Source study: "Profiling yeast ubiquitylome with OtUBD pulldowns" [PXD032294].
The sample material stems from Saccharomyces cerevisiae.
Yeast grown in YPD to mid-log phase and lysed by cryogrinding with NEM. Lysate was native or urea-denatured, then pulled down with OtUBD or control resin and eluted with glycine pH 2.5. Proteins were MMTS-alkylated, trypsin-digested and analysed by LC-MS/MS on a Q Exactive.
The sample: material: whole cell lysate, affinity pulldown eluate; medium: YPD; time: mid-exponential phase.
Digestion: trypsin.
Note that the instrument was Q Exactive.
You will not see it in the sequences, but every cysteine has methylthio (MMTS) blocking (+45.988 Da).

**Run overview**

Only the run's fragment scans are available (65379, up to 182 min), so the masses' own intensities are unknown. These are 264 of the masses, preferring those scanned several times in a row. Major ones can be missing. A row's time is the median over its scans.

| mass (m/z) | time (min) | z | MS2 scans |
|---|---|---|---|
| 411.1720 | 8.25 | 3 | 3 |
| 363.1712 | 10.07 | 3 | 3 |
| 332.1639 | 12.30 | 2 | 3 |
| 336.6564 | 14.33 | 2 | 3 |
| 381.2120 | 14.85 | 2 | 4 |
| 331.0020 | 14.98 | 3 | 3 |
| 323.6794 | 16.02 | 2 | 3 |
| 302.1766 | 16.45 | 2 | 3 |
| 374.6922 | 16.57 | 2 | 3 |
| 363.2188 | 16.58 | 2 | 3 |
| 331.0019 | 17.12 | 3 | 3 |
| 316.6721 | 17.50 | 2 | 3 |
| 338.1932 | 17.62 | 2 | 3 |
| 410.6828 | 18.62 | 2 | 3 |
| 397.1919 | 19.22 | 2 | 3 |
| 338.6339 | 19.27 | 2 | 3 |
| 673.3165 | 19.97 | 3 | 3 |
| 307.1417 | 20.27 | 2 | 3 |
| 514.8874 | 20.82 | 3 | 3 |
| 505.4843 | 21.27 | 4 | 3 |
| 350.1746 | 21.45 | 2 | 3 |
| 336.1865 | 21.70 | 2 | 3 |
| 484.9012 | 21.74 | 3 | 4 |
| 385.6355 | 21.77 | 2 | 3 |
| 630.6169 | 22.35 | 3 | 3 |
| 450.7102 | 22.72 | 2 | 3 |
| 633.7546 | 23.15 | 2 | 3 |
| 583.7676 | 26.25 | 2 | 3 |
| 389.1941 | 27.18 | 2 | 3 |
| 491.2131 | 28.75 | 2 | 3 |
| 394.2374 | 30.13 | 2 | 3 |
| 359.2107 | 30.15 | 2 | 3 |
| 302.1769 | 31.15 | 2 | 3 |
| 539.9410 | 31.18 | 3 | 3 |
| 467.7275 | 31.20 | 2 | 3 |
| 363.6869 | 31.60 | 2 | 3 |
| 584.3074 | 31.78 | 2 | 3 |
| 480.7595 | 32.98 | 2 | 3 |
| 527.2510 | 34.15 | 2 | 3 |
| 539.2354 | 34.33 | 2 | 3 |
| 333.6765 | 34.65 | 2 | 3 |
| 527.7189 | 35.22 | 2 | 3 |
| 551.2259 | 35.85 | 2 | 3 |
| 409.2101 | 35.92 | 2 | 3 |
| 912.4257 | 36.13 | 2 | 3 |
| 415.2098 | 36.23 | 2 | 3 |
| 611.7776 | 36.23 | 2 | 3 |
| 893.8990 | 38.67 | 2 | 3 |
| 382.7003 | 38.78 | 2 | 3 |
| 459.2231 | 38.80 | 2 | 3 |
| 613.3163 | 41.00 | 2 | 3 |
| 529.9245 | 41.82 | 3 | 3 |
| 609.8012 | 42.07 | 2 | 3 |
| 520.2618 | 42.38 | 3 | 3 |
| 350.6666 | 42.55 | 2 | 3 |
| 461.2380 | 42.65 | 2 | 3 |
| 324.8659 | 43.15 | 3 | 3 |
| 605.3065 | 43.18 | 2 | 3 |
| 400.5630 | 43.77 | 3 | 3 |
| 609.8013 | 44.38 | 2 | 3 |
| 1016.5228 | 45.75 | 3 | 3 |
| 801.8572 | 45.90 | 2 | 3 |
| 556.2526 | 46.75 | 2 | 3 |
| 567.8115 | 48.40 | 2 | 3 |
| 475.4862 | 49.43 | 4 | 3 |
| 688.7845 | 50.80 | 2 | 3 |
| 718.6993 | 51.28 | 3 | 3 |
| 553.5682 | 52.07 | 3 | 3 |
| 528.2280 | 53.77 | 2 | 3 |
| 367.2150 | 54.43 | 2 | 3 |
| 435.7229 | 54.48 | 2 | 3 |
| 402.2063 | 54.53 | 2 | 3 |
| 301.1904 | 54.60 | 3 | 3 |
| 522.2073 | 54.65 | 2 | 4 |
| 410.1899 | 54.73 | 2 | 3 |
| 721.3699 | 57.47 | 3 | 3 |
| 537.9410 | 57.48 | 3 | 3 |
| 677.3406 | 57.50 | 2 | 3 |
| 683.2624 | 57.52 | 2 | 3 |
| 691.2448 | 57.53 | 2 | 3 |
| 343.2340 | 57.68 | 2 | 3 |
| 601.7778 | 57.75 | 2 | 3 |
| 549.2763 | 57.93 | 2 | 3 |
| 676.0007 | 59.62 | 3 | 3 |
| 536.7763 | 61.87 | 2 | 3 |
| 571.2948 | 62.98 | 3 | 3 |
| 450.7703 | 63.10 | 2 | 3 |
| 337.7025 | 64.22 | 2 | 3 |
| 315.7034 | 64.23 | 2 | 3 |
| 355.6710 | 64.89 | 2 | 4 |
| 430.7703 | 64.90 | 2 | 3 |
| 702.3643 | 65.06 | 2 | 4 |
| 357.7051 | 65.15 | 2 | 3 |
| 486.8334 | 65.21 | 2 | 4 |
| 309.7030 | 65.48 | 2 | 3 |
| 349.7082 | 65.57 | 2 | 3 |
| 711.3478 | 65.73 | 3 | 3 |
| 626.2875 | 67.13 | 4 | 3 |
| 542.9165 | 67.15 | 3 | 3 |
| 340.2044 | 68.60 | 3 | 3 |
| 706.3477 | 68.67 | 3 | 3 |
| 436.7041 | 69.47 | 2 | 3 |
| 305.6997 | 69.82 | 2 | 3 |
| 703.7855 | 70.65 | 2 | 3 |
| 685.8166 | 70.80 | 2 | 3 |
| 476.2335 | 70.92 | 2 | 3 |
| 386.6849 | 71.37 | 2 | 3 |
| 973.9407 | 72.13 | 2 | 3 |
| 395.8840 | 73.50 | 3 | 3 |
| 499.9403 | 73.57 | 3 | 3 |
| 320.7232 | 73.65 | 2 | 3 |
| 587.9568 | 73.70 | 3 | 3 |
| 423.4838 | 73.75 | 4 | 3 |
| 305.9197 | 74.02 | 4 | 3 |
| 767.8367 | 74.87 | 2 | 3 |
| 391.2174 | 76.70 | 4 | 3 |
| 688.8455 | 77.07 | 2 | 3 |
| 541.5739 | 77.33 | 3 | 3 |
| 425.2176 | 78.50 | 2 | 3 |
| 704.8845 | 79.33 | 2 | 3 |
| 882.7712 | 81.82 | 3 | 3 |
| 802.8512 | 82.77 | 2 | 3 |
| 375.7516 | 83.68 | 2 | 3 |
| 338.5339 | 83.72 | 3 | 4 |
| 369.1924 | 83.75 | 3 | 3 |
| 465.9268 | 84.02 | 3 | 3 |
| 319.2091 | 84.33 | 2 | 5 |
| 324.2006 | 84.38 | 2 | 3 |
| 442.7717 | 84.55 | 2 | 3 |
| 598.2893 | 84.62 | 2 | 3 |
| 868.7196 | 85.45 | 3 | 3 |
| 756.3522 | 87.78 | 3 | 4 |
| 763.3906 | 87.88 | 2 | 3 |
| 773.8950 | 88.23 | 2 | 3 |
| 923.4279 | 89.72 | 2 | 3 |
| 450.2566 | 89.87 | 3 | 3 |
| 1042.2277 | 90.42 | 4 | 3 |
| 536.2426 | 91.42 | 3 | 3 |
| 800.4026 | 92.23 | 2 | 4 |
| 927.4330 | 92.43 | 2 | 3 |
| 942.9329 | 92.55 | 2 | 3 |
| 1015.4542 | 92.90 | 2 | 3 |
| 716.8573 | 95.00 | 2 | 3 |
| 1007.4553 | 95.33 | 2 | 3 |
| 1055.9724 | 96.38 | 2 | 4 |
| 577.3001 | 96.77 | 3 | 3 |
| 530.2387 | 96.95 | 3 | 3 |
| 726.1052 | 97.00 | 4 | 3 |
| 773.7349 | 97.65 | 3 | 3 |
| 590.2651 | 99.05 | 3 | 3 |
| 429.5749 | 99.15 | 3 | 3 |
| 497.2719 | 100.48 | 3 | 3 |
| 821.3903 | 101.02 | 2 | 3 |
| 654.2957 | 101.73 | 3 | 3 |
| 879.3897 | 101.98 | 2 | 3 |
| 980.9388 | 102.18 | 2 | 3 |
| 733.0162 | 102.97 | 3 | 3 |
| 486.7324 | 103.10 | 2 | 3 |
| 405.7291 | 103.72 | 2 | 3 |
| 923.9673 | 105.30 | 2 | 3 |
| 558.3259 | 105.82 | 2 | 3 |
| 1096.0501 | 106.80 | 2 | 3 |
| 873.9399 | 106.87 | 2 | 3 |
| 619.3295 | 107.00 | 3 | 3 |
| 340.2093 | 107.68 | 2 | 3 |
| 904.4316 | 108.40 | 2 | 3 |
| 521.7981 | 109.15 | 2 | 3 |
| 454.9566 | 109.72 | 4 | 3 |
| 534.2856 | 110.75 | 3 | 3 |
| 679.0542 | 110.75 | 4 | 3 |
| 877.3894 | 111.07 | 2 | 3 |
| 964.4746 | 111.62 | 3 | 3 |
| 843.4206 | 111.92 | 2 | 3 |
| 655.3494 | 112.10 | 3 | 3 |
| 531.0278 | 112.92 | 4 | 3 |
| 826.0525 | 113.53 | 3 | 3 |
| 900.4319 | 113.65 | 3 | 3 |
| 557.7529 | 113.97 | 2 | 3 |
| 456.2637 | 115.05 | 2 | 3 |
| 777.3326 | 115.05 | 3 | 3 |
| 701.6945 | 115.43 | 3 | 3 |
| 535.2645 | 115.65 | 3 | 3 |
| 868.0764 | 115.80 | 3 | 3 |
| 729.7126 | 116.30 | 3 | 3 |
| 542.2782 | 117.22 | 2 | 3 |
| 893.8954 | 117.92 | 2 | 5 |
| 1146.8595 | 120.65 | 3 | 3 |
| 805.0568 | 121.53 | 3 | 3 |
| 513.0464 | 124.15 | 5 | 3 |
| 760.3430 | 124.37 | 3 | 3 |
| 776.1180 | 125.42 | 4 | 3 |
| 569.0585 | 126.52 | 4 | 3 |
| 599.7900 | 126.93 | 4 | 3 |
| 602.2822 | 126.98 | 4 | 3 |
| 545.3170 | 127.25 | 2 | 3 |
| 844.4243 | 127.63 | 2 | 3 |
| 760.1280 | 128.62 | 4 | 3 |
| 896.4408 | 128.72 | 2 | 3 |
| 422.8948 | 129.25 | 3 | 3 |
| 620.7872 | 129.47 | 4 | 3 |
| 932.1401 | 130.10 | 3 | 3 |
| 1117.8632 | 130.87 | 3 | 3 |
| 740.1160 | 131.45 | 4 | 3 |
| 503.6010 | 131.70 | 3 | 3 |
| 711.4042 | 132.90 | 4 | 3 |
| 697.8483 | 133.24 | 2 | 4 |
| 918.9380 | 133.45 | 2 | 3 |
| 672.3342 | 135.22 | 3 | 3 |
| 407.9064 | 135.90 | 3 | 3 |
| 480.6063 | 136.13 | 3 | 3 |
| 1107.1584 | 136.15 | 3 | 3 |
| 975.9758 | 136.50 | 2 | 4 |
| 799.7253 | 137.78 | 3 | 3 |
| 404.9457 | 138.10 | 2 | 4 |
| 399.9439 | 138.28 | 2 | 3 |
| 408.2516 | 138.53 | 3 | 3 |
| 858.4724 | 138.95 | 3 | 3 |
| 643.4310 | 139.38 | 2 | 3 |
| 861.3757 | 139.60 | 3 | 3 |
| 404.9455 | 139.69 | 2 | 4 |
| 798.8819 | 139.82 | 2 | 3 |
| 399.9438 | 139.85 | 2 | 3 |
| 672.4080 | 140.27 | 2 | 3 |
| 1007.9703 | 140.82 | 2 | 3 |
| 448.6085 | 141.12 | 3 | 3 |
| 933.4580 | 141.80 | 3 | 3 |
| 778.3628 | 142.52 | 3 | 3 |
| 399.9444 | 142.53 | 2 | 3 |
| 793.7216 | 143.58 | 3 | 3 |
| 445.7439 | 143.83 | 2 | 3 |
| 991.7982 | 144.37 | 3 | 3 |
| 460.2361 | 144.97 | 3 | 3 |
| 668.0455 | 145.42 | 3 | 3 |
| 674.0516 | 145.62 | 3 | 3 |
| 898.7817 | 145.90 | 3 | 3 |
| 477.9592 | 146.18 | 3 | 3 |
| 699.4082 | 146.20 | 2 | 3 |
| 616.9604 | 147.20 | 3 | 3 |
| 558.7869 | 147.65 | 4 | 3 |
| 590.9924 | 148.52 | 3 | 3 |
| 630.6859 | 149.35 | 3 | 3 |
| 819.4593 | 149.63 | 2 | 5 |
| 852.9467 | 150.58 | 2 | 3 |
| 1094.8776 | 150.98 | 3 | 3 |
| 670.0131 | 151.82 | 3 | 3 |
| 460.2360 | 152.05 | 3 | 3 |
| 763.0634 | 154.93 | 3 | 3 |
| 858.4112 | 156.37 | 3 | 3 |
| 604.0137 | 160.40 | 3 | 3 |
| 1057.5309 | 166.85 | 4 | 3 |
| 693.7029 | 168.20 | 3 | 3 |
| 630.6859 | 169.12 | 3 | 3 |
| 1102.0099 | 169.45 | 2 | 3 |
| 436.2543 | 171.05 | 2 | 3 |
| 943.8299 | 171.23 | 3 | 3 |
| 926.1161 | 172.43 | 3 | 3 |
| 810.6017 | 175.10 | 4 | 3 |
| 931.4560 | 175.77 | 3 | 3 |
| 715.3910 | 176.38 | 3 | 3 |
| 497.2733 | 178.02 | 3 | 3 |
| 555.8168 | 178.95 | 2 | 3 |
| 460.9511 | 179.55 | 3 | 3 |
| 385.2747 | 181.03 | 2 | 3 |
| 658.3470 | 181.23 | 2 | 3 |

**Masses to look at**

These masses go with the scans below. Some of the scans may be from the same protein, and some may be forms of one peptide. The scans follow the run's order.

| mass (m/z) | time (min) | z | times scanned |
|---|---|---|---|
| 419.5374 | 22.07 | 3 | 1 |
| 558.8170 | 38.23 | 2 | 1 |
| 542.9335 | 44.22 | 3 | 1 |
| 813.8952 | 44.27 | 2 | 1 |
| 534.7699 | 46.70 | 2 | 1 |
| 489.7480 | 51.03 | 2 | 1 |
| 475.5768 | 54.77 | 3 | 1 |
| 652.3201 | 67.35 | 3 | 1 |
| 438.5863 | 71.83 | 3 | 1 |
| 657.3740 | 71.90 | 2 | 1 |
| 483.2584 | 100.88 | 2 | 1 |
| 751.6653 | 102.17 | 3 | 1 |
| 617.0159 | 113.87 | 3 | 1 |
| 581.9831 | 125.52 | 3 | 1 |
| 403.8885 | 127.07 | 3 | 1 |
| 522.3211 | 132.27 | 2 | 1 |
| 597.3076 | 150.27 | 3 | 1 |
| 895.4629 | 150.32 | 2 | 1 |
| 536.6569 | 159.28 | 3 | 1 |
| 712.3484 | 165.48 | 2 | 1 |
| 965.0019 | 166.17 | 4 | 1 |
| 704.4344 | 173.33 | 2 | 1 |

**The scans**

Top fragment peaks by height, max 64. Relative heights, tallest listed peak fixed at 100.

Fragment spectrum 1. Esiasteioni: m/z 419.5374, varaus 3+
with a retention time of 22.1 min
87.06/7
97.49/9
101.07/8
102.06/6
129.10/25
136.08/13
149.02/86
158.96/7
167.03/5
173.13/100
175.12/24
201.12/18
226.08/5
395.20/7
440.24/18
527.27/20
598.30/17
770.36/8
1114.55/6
Annotated peaks: y1 +R 175.12, y4 +GAH 440.24, y5 +S 527.27, y6 +A 598.30, y8 +GD 770.36, b2 +TV 201.12, a2 173.13, imm N 87.06
Proposed sequence: TVATNGDASGAHR (99%)
From: Guanine nucleotide exchange factor SRM1 (SRM1, P21827)

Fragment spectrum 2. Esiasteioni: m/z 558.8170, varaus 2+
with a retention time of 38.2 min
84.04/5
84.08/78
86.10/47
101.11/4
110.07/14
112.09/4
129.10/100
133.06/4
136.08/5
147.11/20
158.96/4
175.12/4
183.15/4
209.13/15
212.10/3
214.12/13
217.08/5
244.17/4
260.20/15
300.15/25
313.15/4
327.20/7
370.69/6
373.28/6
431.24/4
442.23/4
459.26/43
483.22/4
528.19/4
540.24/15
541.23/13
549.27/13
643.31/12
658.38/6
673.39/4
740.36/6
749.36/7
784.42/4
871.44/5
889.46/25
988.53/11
Annotated peaks: y1 +K 147.11, y4 +PNT 459.26, y6 +TI 673.39, y8 +SE 889.46, y9 +V 988.53, b6 658.38, y1-18 129.10, y4-17 442.23, y7-18 784.42, y8-18 871.44, a1 101.11, int. PNT 313.15, imm E-18 84.04, imm K-17 84.08, imm L/I 86.10
Proposed sequence: KVSETIPNTK (99%)
From: General negative regulator of transcription subunit 1 (CDC39, P25655)

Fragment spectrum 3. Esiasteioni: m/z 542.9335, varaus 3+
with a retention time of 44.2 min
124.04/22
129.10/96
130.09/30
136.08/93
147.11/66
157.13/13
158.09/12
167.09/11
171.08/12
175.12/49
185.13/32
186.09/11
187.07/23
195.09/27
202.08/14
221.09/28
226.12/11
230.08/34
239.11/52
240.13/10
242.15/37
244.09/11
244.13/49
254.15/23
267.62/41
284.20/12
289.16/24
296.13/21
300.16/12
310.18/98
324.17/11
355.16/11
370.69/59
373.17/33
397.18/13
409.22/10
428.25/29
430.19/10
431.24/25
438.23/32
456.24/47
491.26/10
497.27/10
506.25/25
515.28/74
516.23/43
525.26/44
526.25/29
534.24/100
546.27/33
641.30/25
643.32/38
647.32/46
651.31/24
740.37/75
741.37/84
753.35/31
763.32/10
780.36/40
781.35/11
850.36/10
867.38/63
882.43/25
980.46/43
Annotated peaks: y1 +K 147.11, y2 +Y 310.18, y6 753.35, y7 +N 867.38, y8 +I 980.46, b2 +TH 239.11, b4 +AS 397.18, b5 +H 534.24, b5^2 267.62, b6 +I 647.32, b6^2 324.17, y1-18 129.10, y1-17 130.09, y7-17 850.36, b5-18 516.23, a5 506.25, int. HAS 296.13, int. ASHI 409.22, imm Y 136.08
Proposed sequence: THASHIINAQEDYK (99%)
From: Guanine nucleotide exchange factor SRM1 (SRM1, P21827)

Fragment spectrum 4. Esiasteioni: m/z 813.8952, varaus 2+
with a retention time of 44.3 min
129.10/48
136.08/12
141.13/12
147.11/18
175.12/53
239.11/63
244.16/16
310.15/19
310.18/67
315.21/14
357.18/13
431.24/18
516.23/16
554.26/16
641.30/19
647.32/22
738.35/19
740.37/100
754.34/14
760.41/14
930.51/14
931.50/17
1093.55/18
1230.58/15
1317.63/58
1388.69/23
Same neutral mass as scan 3, at another charge and at about the same time. Recurring here: that scan's b2, b6, y1 and y2.
Annotated peaks: y1 +K 147.11, y2 +Y 310.18, y9 1093.55, y12 +ASH 1388.69, b2 +TH 239.11, b3 +A 310.15, b6 +SHI 647.32, b7 +I 760.41, b12 1317.63, y1-18 129.10, b5-18 516.23, imm Y 136.08
Proposed sequence: THASHIINAQEDYK (99%)
From: Guanine nucleotide exchange factor SRM1 (SRM1, P21827)

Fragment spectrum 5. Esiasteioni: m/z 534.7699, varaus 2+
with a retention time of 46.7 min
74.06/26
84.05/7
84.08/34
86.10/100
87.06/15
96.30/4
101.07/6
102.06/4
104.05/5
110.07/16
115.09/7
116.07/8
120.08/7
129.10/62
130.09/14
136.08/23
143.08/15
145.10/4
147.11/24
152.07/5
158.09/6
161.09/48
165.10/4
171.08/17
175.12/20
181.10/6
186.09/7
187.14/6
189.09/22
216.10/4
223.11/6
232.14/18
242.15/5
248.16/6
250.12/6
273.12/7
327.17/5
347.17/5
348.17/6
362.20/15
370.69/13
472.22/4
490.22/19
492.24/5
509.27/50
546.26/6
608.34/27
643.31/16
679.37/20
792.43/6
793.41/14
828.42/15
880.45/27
Annotated peaks: y1 +K 147.11, y2 +T 248.16, y3 +N 362.20, y4 +F 509.27, y5 +V 608.34, y6 +A 679.37, y7 +N 793.41, y8 +S 880.45, b2 +TS 189.09, y1-18 129.10, y1-17 130.09, y4-17 492.24, b2-18 171.08, a1 74.06, a2 161.09, int. SNA 273.12, imm K-17 84.08, imm N 87.06, imm F 120.08
Proposed sequence: TSSNAVFNTK (99%)
From: General negative regulator of transcription subunit 1 (CDC39, P25655)

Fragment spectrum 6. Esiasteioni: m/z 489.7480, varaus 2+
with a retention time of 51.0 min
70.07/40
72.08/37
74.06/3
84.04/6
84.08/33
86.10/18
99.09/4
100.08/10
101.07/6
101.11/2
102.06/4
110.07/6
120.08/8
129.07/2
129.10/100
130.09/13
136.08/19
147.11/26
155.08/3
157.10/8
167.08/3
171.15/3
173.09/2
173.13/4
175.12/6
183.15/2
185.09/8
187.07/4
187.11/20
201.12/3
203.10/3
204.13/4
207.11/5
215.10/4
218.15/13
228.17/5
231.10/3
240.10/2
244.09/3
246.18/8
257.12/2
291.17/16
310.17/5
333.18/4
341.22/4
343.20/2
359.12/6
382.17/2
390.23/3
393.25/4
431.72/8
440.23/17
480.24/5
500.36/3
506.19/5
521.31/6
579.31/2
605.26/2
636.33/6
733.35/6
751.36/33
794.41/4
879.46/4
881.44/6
Annotated peaks: y1 +K 147.11, y2 +A 218.15, y3 +D 333.18, y4 +F 480.24, y5 +V 579.31, y7 +NT 794.41, y8 +S 881.44, b2 +PS 185.09, y1-18 129.10, y1-17 130.09, y2-17 201.12, b2-18 167.08, b4-18 382.17, a2 157.10, imm P 70.07, imm V 72.08, imm T 74.06, imm K-17 84.08, imm K 101.11, imm F 120.08
Proposed sequence: PSNTVFDAK (99%)
From: Heat shock protein SSA1 (SSA1, P10591)

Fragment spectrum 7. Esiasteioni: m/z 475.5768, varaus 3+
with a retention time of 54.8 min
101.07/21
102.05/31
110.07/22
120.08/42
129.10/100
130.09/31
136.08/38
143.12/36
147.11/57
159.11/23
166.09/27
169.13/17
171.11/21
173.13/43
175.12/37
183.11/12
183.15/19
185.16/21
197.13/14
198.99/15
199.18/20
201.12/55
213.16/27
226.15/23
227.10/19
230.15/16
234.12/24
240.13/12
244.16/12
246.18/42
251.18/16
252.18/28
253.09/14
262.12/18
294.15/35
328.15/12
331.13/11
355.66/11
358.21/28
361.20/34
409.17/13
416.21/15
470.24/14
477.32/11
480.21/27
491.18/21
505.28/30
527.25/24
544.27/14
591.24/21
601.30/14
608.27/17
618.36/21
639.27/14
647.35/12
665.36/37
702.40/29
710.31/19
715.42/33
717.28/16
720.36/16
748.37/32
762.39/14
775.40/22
Annotated peaks: y1 +K 147.11, y2 +V 246.18, y4 +MQ 505.28, y5 +L 618.36, y6 +P 715.42, y6^2 358.21, b5 639.27, b6 +A 710.31, b6^2 355.66, y1-18 129.10, y1-17 130.09, imm Q 101.07, imm E 102.05, imm H 110.07
Proposed sequence: KHDEEAPLMQVK (99%)
From: 25S rRNA (adenine(645)-N(1))-methyltransferase (RRP8, P38961)

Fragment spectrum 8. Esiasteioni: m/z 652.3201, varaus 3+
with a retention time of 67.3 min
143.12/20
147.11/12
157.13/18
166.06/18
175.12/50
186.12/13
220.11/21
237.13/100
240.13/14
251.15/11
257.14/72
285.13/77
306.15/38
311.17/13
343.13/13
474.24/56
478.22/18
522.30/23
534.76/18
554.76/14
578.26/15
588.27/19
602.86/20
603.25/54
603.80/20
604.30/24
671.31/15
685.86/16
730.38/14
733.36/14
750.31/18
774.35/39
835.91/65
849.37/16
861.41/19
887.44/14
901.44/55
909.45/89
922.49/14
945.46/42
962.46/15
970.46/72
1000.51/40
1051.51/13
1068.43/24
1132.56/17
Annotated peaks: y1 +R 175.12, y4 +QGN 474.24, y7 +AND 774.35, y8 +I 887.44, y9 +I 1000.51, y12^2 +RVD 685.86, y15^2 +AND 835.91, y16^2 +F 909.45, b2 +HF 285.13, b8^2 478.22, b9^2 +I 534.76, a2 257.14
Proposed sequence: HFANDRVDIIANDQGNR (99%)
From: Heat shock protein SSA1 (SSA1, P10591)

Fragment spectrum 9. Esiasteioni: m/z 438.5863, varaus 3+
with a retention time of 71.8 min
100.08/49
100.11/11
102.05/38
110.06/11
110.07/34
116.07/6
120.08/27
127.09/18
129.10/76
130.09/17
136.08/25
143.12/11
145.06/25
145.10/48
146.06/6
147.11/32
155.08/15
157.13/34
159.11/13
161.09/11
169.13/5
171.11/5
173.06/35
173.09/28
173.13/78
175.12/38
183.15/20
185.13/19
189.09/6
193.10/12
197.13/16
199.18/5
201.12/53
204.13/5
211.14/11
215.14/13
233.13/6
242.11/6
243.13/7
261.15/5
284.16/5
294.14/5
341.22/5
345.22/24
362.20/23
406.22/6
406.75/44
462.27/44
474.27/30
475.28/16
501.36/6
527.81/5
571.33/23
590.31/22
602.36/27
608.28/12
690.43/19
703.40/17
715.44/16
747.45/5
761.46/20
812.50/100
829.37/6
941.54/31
Annotated peaks: y1 +R 175.12, y3 +GI 345.22, y4 +E 474.27, y5 +K 602.36, y6 +L 715.44, y7 +P 812.50, y7^2 406.75, y8 +E 941.54, y9^2 +I 527.81, y10^2 +S 571.33, b2 +AT 173.09, y8-18^2 462.27, b2-18 155.08, b3-18 242.11, a2 145.10, imm E 102.05
Proposed sequence: ATSIEPLKEGIR (99%)
From: General negative regulator of transcription subunit 1 (CDC39, P25655)

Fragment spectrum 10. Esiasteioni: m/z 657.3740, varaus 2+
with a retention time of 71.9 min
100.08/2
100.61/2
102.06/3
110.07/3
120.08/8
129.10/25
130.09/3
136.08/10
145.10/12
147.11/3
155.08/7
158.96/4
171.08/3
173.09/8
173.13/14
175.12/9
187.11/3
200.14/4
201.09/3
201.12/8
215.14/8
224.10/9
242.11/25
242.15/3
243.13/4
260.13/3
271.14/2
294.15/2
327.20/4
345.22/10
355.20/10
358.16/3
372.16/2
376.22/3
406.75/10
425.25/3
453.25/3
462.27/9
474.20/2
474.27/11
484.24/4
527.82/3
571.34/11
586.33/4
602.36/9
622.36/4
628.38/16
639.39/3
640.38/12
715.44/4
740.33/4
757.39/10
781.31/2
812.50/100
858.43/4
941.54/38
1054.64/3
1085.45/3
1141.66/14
Same neutral mass as scan 9, in a different charge state and at about the same time. Recurring here: scan 9's y4, y5, y6, y7, y7^2, y8, y9^2 and y10^2.
Annotated peaks: y1 +R 175.12, y3 +GI 345.22, y4 +E 474.27, y5 +K 602.36, y6 +L 715.44, y7 +P 812.50, y7^2 406.75, y8 +E 941.54, y9 +I 1054.64, y9^2 527.82, y10 +S 1141.66, y10^2 571.34, b2 +AT 173.09, b3 +S 260.13, y8-18^2 462.27, b2-18 155.08, b3-18 242.11, b4-18 355.20, b5-18 484.24, a2 145.10, int. SI-28 173.13, int. SI 201.12, int. IE-28 215.14, int. IE 243.13, imm E 102.06
Proposed sequence: ATSIEPLKEGIR (99%)
From: General negative regulator of transcription subunit 1 (CDC39, P25655)

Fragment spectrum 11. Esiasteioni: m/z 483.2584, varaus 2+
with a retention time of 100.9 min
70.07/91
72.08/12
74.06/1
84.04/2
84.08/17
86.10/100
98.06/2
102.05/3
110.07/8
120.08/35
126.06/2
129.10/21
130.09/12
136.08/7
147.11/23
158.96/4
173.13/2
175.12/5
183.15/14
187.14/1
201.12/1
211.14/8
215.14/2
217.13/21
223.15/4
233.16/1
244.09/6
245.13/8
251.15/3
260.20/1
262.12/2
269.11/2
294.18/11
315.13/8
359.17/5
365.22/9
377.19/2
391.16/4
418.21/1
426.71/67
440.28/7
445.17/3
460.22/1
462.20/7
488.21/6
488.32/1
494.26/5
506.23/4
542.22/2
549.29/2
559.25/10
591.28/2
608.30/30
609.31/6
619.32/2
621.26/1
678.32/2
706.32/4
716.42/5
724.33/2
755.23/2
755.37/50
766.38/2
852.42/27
Annotated peaks: y1 +K 147.11, y2 +F 294.18, y3 +A 365.22, y4 +E 494.26, y5 +N 608.30, y6 +F 755.37, y7 +P 852.42, y7^2 426.71, b2 +LP 211.14, y1-18 129.10, y1-17 130.09, y5-17 591.28, y7-17^2 418.21, a2 183.15, int. PF-28 217.13, int. NE 244.09, int. PF 245.13, int. FN 262.12, int. NEA 315.13, int. PFN 359.17, int. FNE 391.16, int. FNEA 462.20, int. PFNE 488.21, int. PFNEA 559.25, int. PFNEAF 706.32, imm P 70.07, imm E-18 84.04, imm K-17 84.08, imm L/I 86.10, imm E 102.05, imm F 120.08
Proposed sequence: LPFNEAFK (99%)
From: General negative regulator of transcription subunit 1 (CDC39, P25655)

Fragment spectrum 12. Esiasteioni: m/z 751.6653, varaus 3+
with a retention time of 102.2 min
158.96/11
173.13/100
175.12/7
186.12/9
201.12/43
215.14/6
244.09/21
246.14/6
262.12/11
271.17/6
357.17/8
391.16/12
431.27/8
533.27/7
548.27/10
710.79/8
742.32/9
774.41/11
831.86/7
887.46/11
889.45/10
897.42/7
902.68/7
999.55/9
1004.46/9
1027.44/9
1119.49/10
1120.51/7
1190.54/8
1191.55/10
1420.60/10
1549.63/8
Annotated peaks: y3 +RQK 431.27, y6 +DEV 774.41, y7 +D 889.45, y8 +D 1004.46, y9 +D 1119.49, y10 +A 1190.54, y12 +DD 1420.60, y12^2 710.79, y13 +E 1549.63, y14^2 +L 831.86, b2 +TV 201.12, a2 173.13, int. NE 244.09, int. FN 262.12, y10 isotope 1191.55
Proposed sequence: TVFNELEDDADDDDEVRQK (99%)
From: Glutamine sensor PIB2 (PIB2, P53191)

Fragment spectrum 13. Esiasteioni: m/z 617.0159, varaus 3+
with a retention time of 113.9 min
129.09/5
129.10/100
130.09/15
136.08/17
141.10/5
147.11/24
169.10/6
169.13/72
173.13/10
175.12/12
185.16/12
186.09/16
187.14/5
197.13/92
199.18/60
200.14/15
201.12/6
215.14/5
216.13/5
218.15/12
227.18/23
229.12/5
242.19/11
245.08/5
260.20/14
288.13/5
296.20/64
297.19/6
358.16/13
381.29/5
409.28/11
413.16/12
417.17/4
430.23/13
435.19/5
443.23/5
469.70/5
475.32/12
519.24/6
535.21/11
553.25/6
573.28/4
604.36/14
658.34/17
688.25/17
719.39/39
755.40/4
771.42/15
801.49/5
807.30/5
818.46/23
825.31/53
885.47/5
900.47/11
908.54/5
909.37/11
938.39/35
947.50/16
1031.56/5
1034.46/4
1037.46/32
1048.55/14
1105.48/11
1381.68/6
Annotated peaks: y1 +K 147.11, y2 +L 260.20, y4 +SK 475.32, y5 +E 604.36, y6 +D 719.39, y7 +V 818.46, y8 +E 947.50, y9 +T 1048.55, y12 +DFA 1381.68, y13^2 +K 755.40, b2 +II 227.18, b7 801.49, y1-18 129.10, y1-17 130.09, y2-18 242.19, a2 199.18, int. DFAT 435.19
Proposed sequence: IILKDFATEVDESKLK (99%)
From: General negative regulator of transcription subunit 1 (CDC39, P25655)

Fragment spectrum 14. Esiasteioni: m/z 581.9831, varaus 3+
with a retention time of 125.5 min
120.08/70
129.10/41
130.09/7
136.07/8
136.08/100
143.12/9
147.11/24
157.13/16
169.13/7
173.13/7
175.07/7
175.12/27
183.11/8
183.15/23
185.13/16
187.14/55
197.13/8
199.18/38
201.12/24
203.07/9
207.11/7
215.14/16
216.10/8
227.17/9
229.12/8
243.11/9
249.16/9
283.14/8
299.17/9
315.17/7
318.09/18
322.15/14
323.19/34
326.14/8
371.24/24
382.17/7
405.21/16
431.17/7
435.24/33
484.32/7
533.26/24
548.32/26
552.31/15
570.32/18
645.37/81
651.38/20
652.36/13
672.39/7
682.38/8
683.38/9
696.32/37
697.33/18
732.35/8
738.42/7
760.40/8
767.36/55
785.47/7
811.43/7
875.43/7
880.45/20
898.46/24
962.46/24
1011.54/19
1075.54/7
Annotated peaks: y1 +R 175.12, y2 +M(ox) 322.15, y3 +L 435.24, y4 +I 548.32, y5 +P 645.37, y5^2 323.19, y6 +D 760.40, y7 +D 875.43, y8 +S 962.46, y9 +L 1075.54, b2 +LI 227.17, b5 +QNT 570.32, y3-64 371.24, y4-64 484.32, y7-64 811.43, y8-64 898.46, y9-64 1011.54, b5-18 552.31, b6-18 651.38, b6-17 652.36, a2 199.18, int. NTV 315.17, int. SDD 318.09, int. LSDD 431.17
Proposed sequence: LIQNTVLSDDPILM(ox)R (99%)
From: General negative regulator of transcription subunit 1 (CDC39, P25655)

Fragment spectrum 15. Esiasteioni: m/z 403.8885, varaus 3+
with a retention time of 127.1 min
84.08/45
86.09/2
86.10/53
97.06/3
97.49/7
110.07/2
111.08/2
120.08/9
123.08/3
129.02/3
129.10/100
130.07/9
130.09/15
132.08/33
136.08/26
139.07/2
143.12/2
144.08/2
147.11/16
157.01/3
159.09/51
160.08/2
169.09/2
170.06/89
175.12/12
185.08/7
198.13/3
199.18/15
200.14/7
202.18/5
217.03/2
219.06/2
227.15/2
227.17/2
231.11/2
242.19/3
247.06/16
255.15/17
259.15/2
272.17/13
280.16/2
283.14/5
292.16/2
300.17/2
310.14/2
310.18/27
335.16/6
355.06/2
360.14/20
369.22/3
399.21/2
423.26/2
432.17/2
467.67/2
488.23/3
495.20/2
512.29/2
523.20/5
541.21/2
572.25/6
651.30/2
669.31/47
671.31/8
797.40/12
Annotated peaks: y1 +K 147.11, y2 +Y 310.18, y3 +I 423.26, y4 +C 572.25, y5 +P 669.31, y5^2 335.16, y6 +K 797.40, y6^2 399.21, y8^2 +LL 512.29, b2 +WL 300.17, y1-18 129.10, y1-17 130.09, y2-18 292.16, a2 272.17, int. PCI 360.14, int. LKPC 488.23, int. PCIY 523.20, imm K-17 84.08, imm L/I 86.10, imm Y 136.08, imm W 159.09
Proposed sequence: WLLKPCIYK (99%)
From: 25S rRNA (adenine(645)-N(1))-methyltransferase (RRP8, P38961)

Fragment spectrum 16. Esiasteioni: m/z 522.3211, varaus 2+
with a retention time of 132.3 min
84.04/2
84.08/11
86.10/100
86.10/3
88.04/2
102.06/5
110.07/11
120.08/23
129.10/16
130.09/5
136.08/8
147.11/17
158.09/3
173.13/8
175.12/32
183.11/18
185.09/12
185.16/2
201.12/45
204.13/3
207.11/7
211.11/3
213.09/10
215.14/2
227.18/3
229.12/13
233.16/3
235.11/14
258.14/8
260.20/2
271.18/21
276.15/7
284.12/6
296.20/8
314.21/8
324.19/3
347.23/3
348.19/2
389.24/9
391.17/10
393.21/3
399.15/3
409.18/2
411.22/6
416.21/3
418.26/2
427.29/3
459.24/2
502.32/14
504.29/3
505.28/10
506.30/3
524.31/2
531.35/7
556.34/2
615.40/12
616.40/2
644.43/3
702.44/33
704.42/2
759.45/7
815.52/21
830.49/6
Annotated peaks: y1 +K 147.11, y2 +E 276.15, y3 +L 389.24, y4 +L 502.32, y5 +L 615.40, y6 +S 702.44, y7 +L 815.52, b2 +EV 229.12, y1-18 129.10, y1-17 130.09, y2-18 258.14, b2-18 211.11, b3-18 324.19, b4-18 411.22, b5-18 524.31, a1 102.06, a2 201.12, a3 314.21, int. LL 227.18, int. LSLL 427.29, imm E-18 84.04, imm K-17 84.08, imm L/I 86.10
Proposed sequence: EVLSLLLEK (99%)
From: General negative regulator of transcription subunit 1 (CDC39, P25655)

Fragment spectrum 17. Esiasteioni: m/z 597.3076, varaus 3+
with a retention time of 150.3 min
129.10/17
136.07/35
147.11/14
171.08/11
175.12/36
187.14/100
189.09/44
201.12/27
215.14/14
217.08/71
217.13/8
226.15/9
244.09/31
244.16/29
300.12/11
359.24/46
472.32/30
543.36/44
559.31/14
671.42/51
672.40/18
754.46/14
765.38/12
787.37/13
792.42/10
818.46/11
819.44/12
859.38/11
Annotated peaks: y1 +R 175.12, y3 +AI 359.24, y4 +I 472.32, y5 +A 543.36, y6 +Q 671.42, y7 +M(ox) 818.46, b2 +ST 189.09, b8 859.38, y7-64 754.46, y14-18^2 792.42, b2-18 171.08, b3-17 300.12, int. QD 244.09
Proposed sequence: STQDLADQLM(ox)QAIAIR (99%)
From: General negative regulator of transcription subunit 1 (CDC39, P25655)

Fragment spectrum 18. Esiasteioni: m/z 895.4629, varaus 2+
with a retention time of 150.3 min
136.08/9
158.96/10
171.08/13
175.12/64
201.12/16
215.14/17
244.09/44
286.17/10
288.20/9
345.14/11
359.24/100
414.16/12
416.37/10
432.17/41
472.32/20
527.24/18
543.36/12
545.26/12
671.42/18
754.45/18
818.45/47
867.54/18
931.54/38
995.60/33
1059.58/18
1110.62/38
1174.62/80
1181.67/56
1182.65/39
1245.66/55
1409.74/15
The same neutral mass as scan 17, in a different charge state and at about the same time. Shared peaks include that scan's y1, y3, y4, y5, y6 and y7.
Annotated peaks: y1 +R 175.12, y2 +I 288.20, y3 +A 359.24, y4 +I 472.32, y5 +A 543.36, y6 +Q 671.42, y7 +M(ox) 818.45, y8 +L 931.54, y10 +DQ 1174.62, y11 +A 1245.66, b4 432.17, b5 +L 545.26, y7-64 754.45, y8-64 867.54, y9-64 995.60, y10-64 1110.62, y11-64 1181.67, b2-18 171.08, b4-18 414.16, b5-18 527.24, int. QD 244.09, int. TQD 345.14
Proposed sequence: STQDLADQLM(ox)QAIAIR (99%)
From: General negative regulator of transcription subunit 1 (CDC39, P25655)

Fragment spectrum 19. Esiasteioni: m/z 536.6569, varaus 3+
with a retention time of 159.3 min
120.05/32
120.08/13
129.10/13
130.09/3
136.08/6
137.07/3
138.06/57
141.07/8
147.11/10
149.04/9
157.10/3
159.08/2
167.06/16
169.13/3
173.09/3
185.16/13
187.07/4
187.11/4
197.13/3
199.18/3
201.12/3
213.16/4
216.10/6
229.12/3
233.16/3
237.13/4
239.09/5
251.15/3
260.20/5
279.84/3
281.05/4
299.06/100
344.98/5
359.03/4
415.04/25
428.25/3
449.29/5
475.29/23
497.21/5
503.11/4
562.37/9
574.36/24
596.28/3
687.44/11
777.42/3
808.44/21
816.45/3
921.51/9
Annotated peaks: y1 +K 147.11, y2 +I 260.20, y4 +SQ 475.29, y5 +V 574.36, y6 +L 687.44, b2 +VL 213.16, b4 +VH 449.29, b5 +L 562.37, b7 +MD 808.44, b8 +I 921.51, y1-18 129.10, y1-17 130.09, a2 185.16, int. LVSQ 428.25, int. HLMD 497.21
Proposed sequence: VLVHLMDILVSQIK (99%)
From: General negative regulator of transcription subunit 1 (CDC39, P25655)

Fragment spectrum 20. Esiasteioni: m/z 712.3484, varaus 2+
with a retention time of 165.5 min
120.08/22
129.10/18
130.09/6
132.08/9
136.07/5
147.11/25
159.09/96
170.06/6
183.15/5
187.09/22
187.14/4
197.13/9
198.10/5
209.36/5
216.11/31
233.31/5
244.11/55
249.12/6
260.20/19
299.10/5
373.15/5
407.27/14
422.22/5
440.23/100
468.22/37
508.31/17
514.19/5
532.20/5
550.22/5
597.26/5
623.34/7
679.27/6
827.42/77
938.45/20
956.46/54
Annotated peaks: y1 +K 147.11, y2 +L 260.20, y3 +F 407.27, y4 +T 508.31, y5 +D 623.34, y7 +GF 827.42, y8 +E 956.46, b4 468.22, b5 +E 597.26, y1-18 129.10, y1-17 130.09, y8-18 938.45, a2 197.13, a4 440.23, int. GW-28 216.11, int. GW 244.11, int. TF 249.12, int. GWE 373.15, imm F 120.08, imm W 159.09
Proposed sequence: (pyro)-QIGWEGFDTFLK (99%)
From: General negative regulator of transcription subunit 1 (CDC39, P25655)

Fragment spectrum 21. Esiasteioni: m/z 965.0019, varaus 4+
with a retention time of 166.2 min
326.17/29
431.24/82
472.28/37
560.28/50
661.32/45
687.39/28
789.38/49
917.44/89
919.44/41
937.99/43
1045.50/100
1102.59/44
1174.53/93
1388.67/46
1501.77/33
Annotated peaks: y3 +QQR 431.24, y4 +E 560.28, y5 +T 661.32, y6 +Q 789.38, y7 +Q 917.44, y8 +Q 1045.50, y9 +E 1174.53, y11 +TL 1388.67, y12 +I 1501.77, b10 1102.59, int. PEV 326.17
Proposed sequence: SLKPSNFINTPEVIETLSGALGSITLEQQQTEQQR (90%)
From: General negative regulator of transcription subunit 1 (CDC39, P25655)

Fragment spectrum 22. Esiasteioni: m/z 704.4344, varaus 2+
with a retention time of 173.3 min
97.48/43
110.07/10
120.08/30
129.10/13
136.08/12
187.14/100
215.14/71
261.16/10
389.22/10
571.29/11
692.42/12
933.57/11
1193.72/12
Annotated peaks: y6 692.42, y8 +QI 933.57, y10 +IF 1193.72, b2 +TI 215.14, y1-18 129.10, a2 187.14, int. IF 261.16, int. IFQ 389.22, imm F 120.08
Proposed sequence: TIIFQILTFIAK (90%)
From: General negative regulator of transcription subunit 1 (CDC39, P25655)

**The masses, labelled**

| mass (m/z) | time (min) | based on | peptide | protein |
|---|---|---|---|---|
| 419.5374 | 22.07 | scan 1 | TVATNGDASGAHR | SRM1 |
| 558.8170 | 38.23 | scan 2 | KVSETIPNTK | CDC39 |
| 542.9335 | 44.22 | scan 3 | THASHIINAQEDYK | SRM1 |
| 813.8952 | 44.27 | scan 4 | THASHIINAQEDYK | SRM1 |
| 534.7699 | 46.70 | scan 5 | TSSNAVFNTK | CDC39 |
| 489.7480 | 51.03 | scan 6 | PSNTVFDAK | SSA1 |
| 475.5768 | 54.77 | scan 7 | KHDEEAPLMQVK | RRP8 |
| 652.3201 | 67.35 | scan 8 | HFANDRVDIIANDQGNR | SSA1 |
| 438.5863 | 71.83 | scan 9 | ATSIEPLKEGIR | CDC39 |
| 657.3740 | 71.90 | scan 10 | ATSIEPLKEGIR | CDC39 |
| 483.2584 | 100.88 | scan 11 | LPFNEAFK | CDC39 |
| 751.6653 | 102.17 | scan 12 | TVFNELEDDADDDDEVRQK | PIB2 |
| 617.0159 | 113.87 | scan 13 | IILKDFATEVDESKLK | CDC39 |
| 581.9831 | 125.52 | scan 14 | LIQNTVLSDDPILM(ox)R | CDC39 |
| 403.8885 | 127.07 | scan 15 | WLLKPCIYK | RRP8 |
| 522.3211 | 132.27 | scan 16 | EVLSLLLEK | CDC39 |
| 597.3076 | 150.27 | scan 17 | STQDLADQLM(ox)QAIAIR | CDC39 |
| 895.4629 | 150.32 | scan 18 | STQDLADQLM(ox)QAIAIR | CDC39 |
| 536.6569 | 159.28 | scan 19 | VLVHLMDILVSQIK | CDC39 |
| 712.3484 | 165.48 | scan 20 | (pyro)-QIGWEGFDTFLK | CDC39 |
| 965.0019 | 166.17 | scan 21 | SLKPSNFINTPEVIETLSGALGSITLEQQQTEQQR | CDC39 |
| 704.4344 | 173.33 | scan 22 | TIIFQILTFIAK | CDC39 |

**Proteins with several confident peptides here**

- Scans 1, 3 and 4: 2 peptides of Guanine nucleotide exchange factor SRM1 (SRM1, P21827). These scans cover residues 5-17 and 24-37 of its 482 residues.
- Scans 2, 5, 9, 10, 11, 13, 14, 16, 17, 18, 19, 20, 21 and 22: 12 peptides of General negative regulator of transcription subunit 1 (CDC39, P25655). These scans cover residues 331-340, 475-482, 489-500, 982-1016, 1122-1137, 1154-1165, 1209-1224, 1366-1379, 1398-1409, 1439-1447, 1513-1527 and 1953-1962 of its 2108 residues.
- Scans 6 and 8: 2 peptides of Heat shock protein SSA1 (SSA1, P10591). These scans cover residues 18-34 and 61-69 of its 642 residues.
- Scans 7 and 15: 2 peptides of 25S rRNA (adenine(645)-N(1))-methyltransferase (RRP8, P38961). These scans cover residues 88-99 and 382-390 of its 392 residues.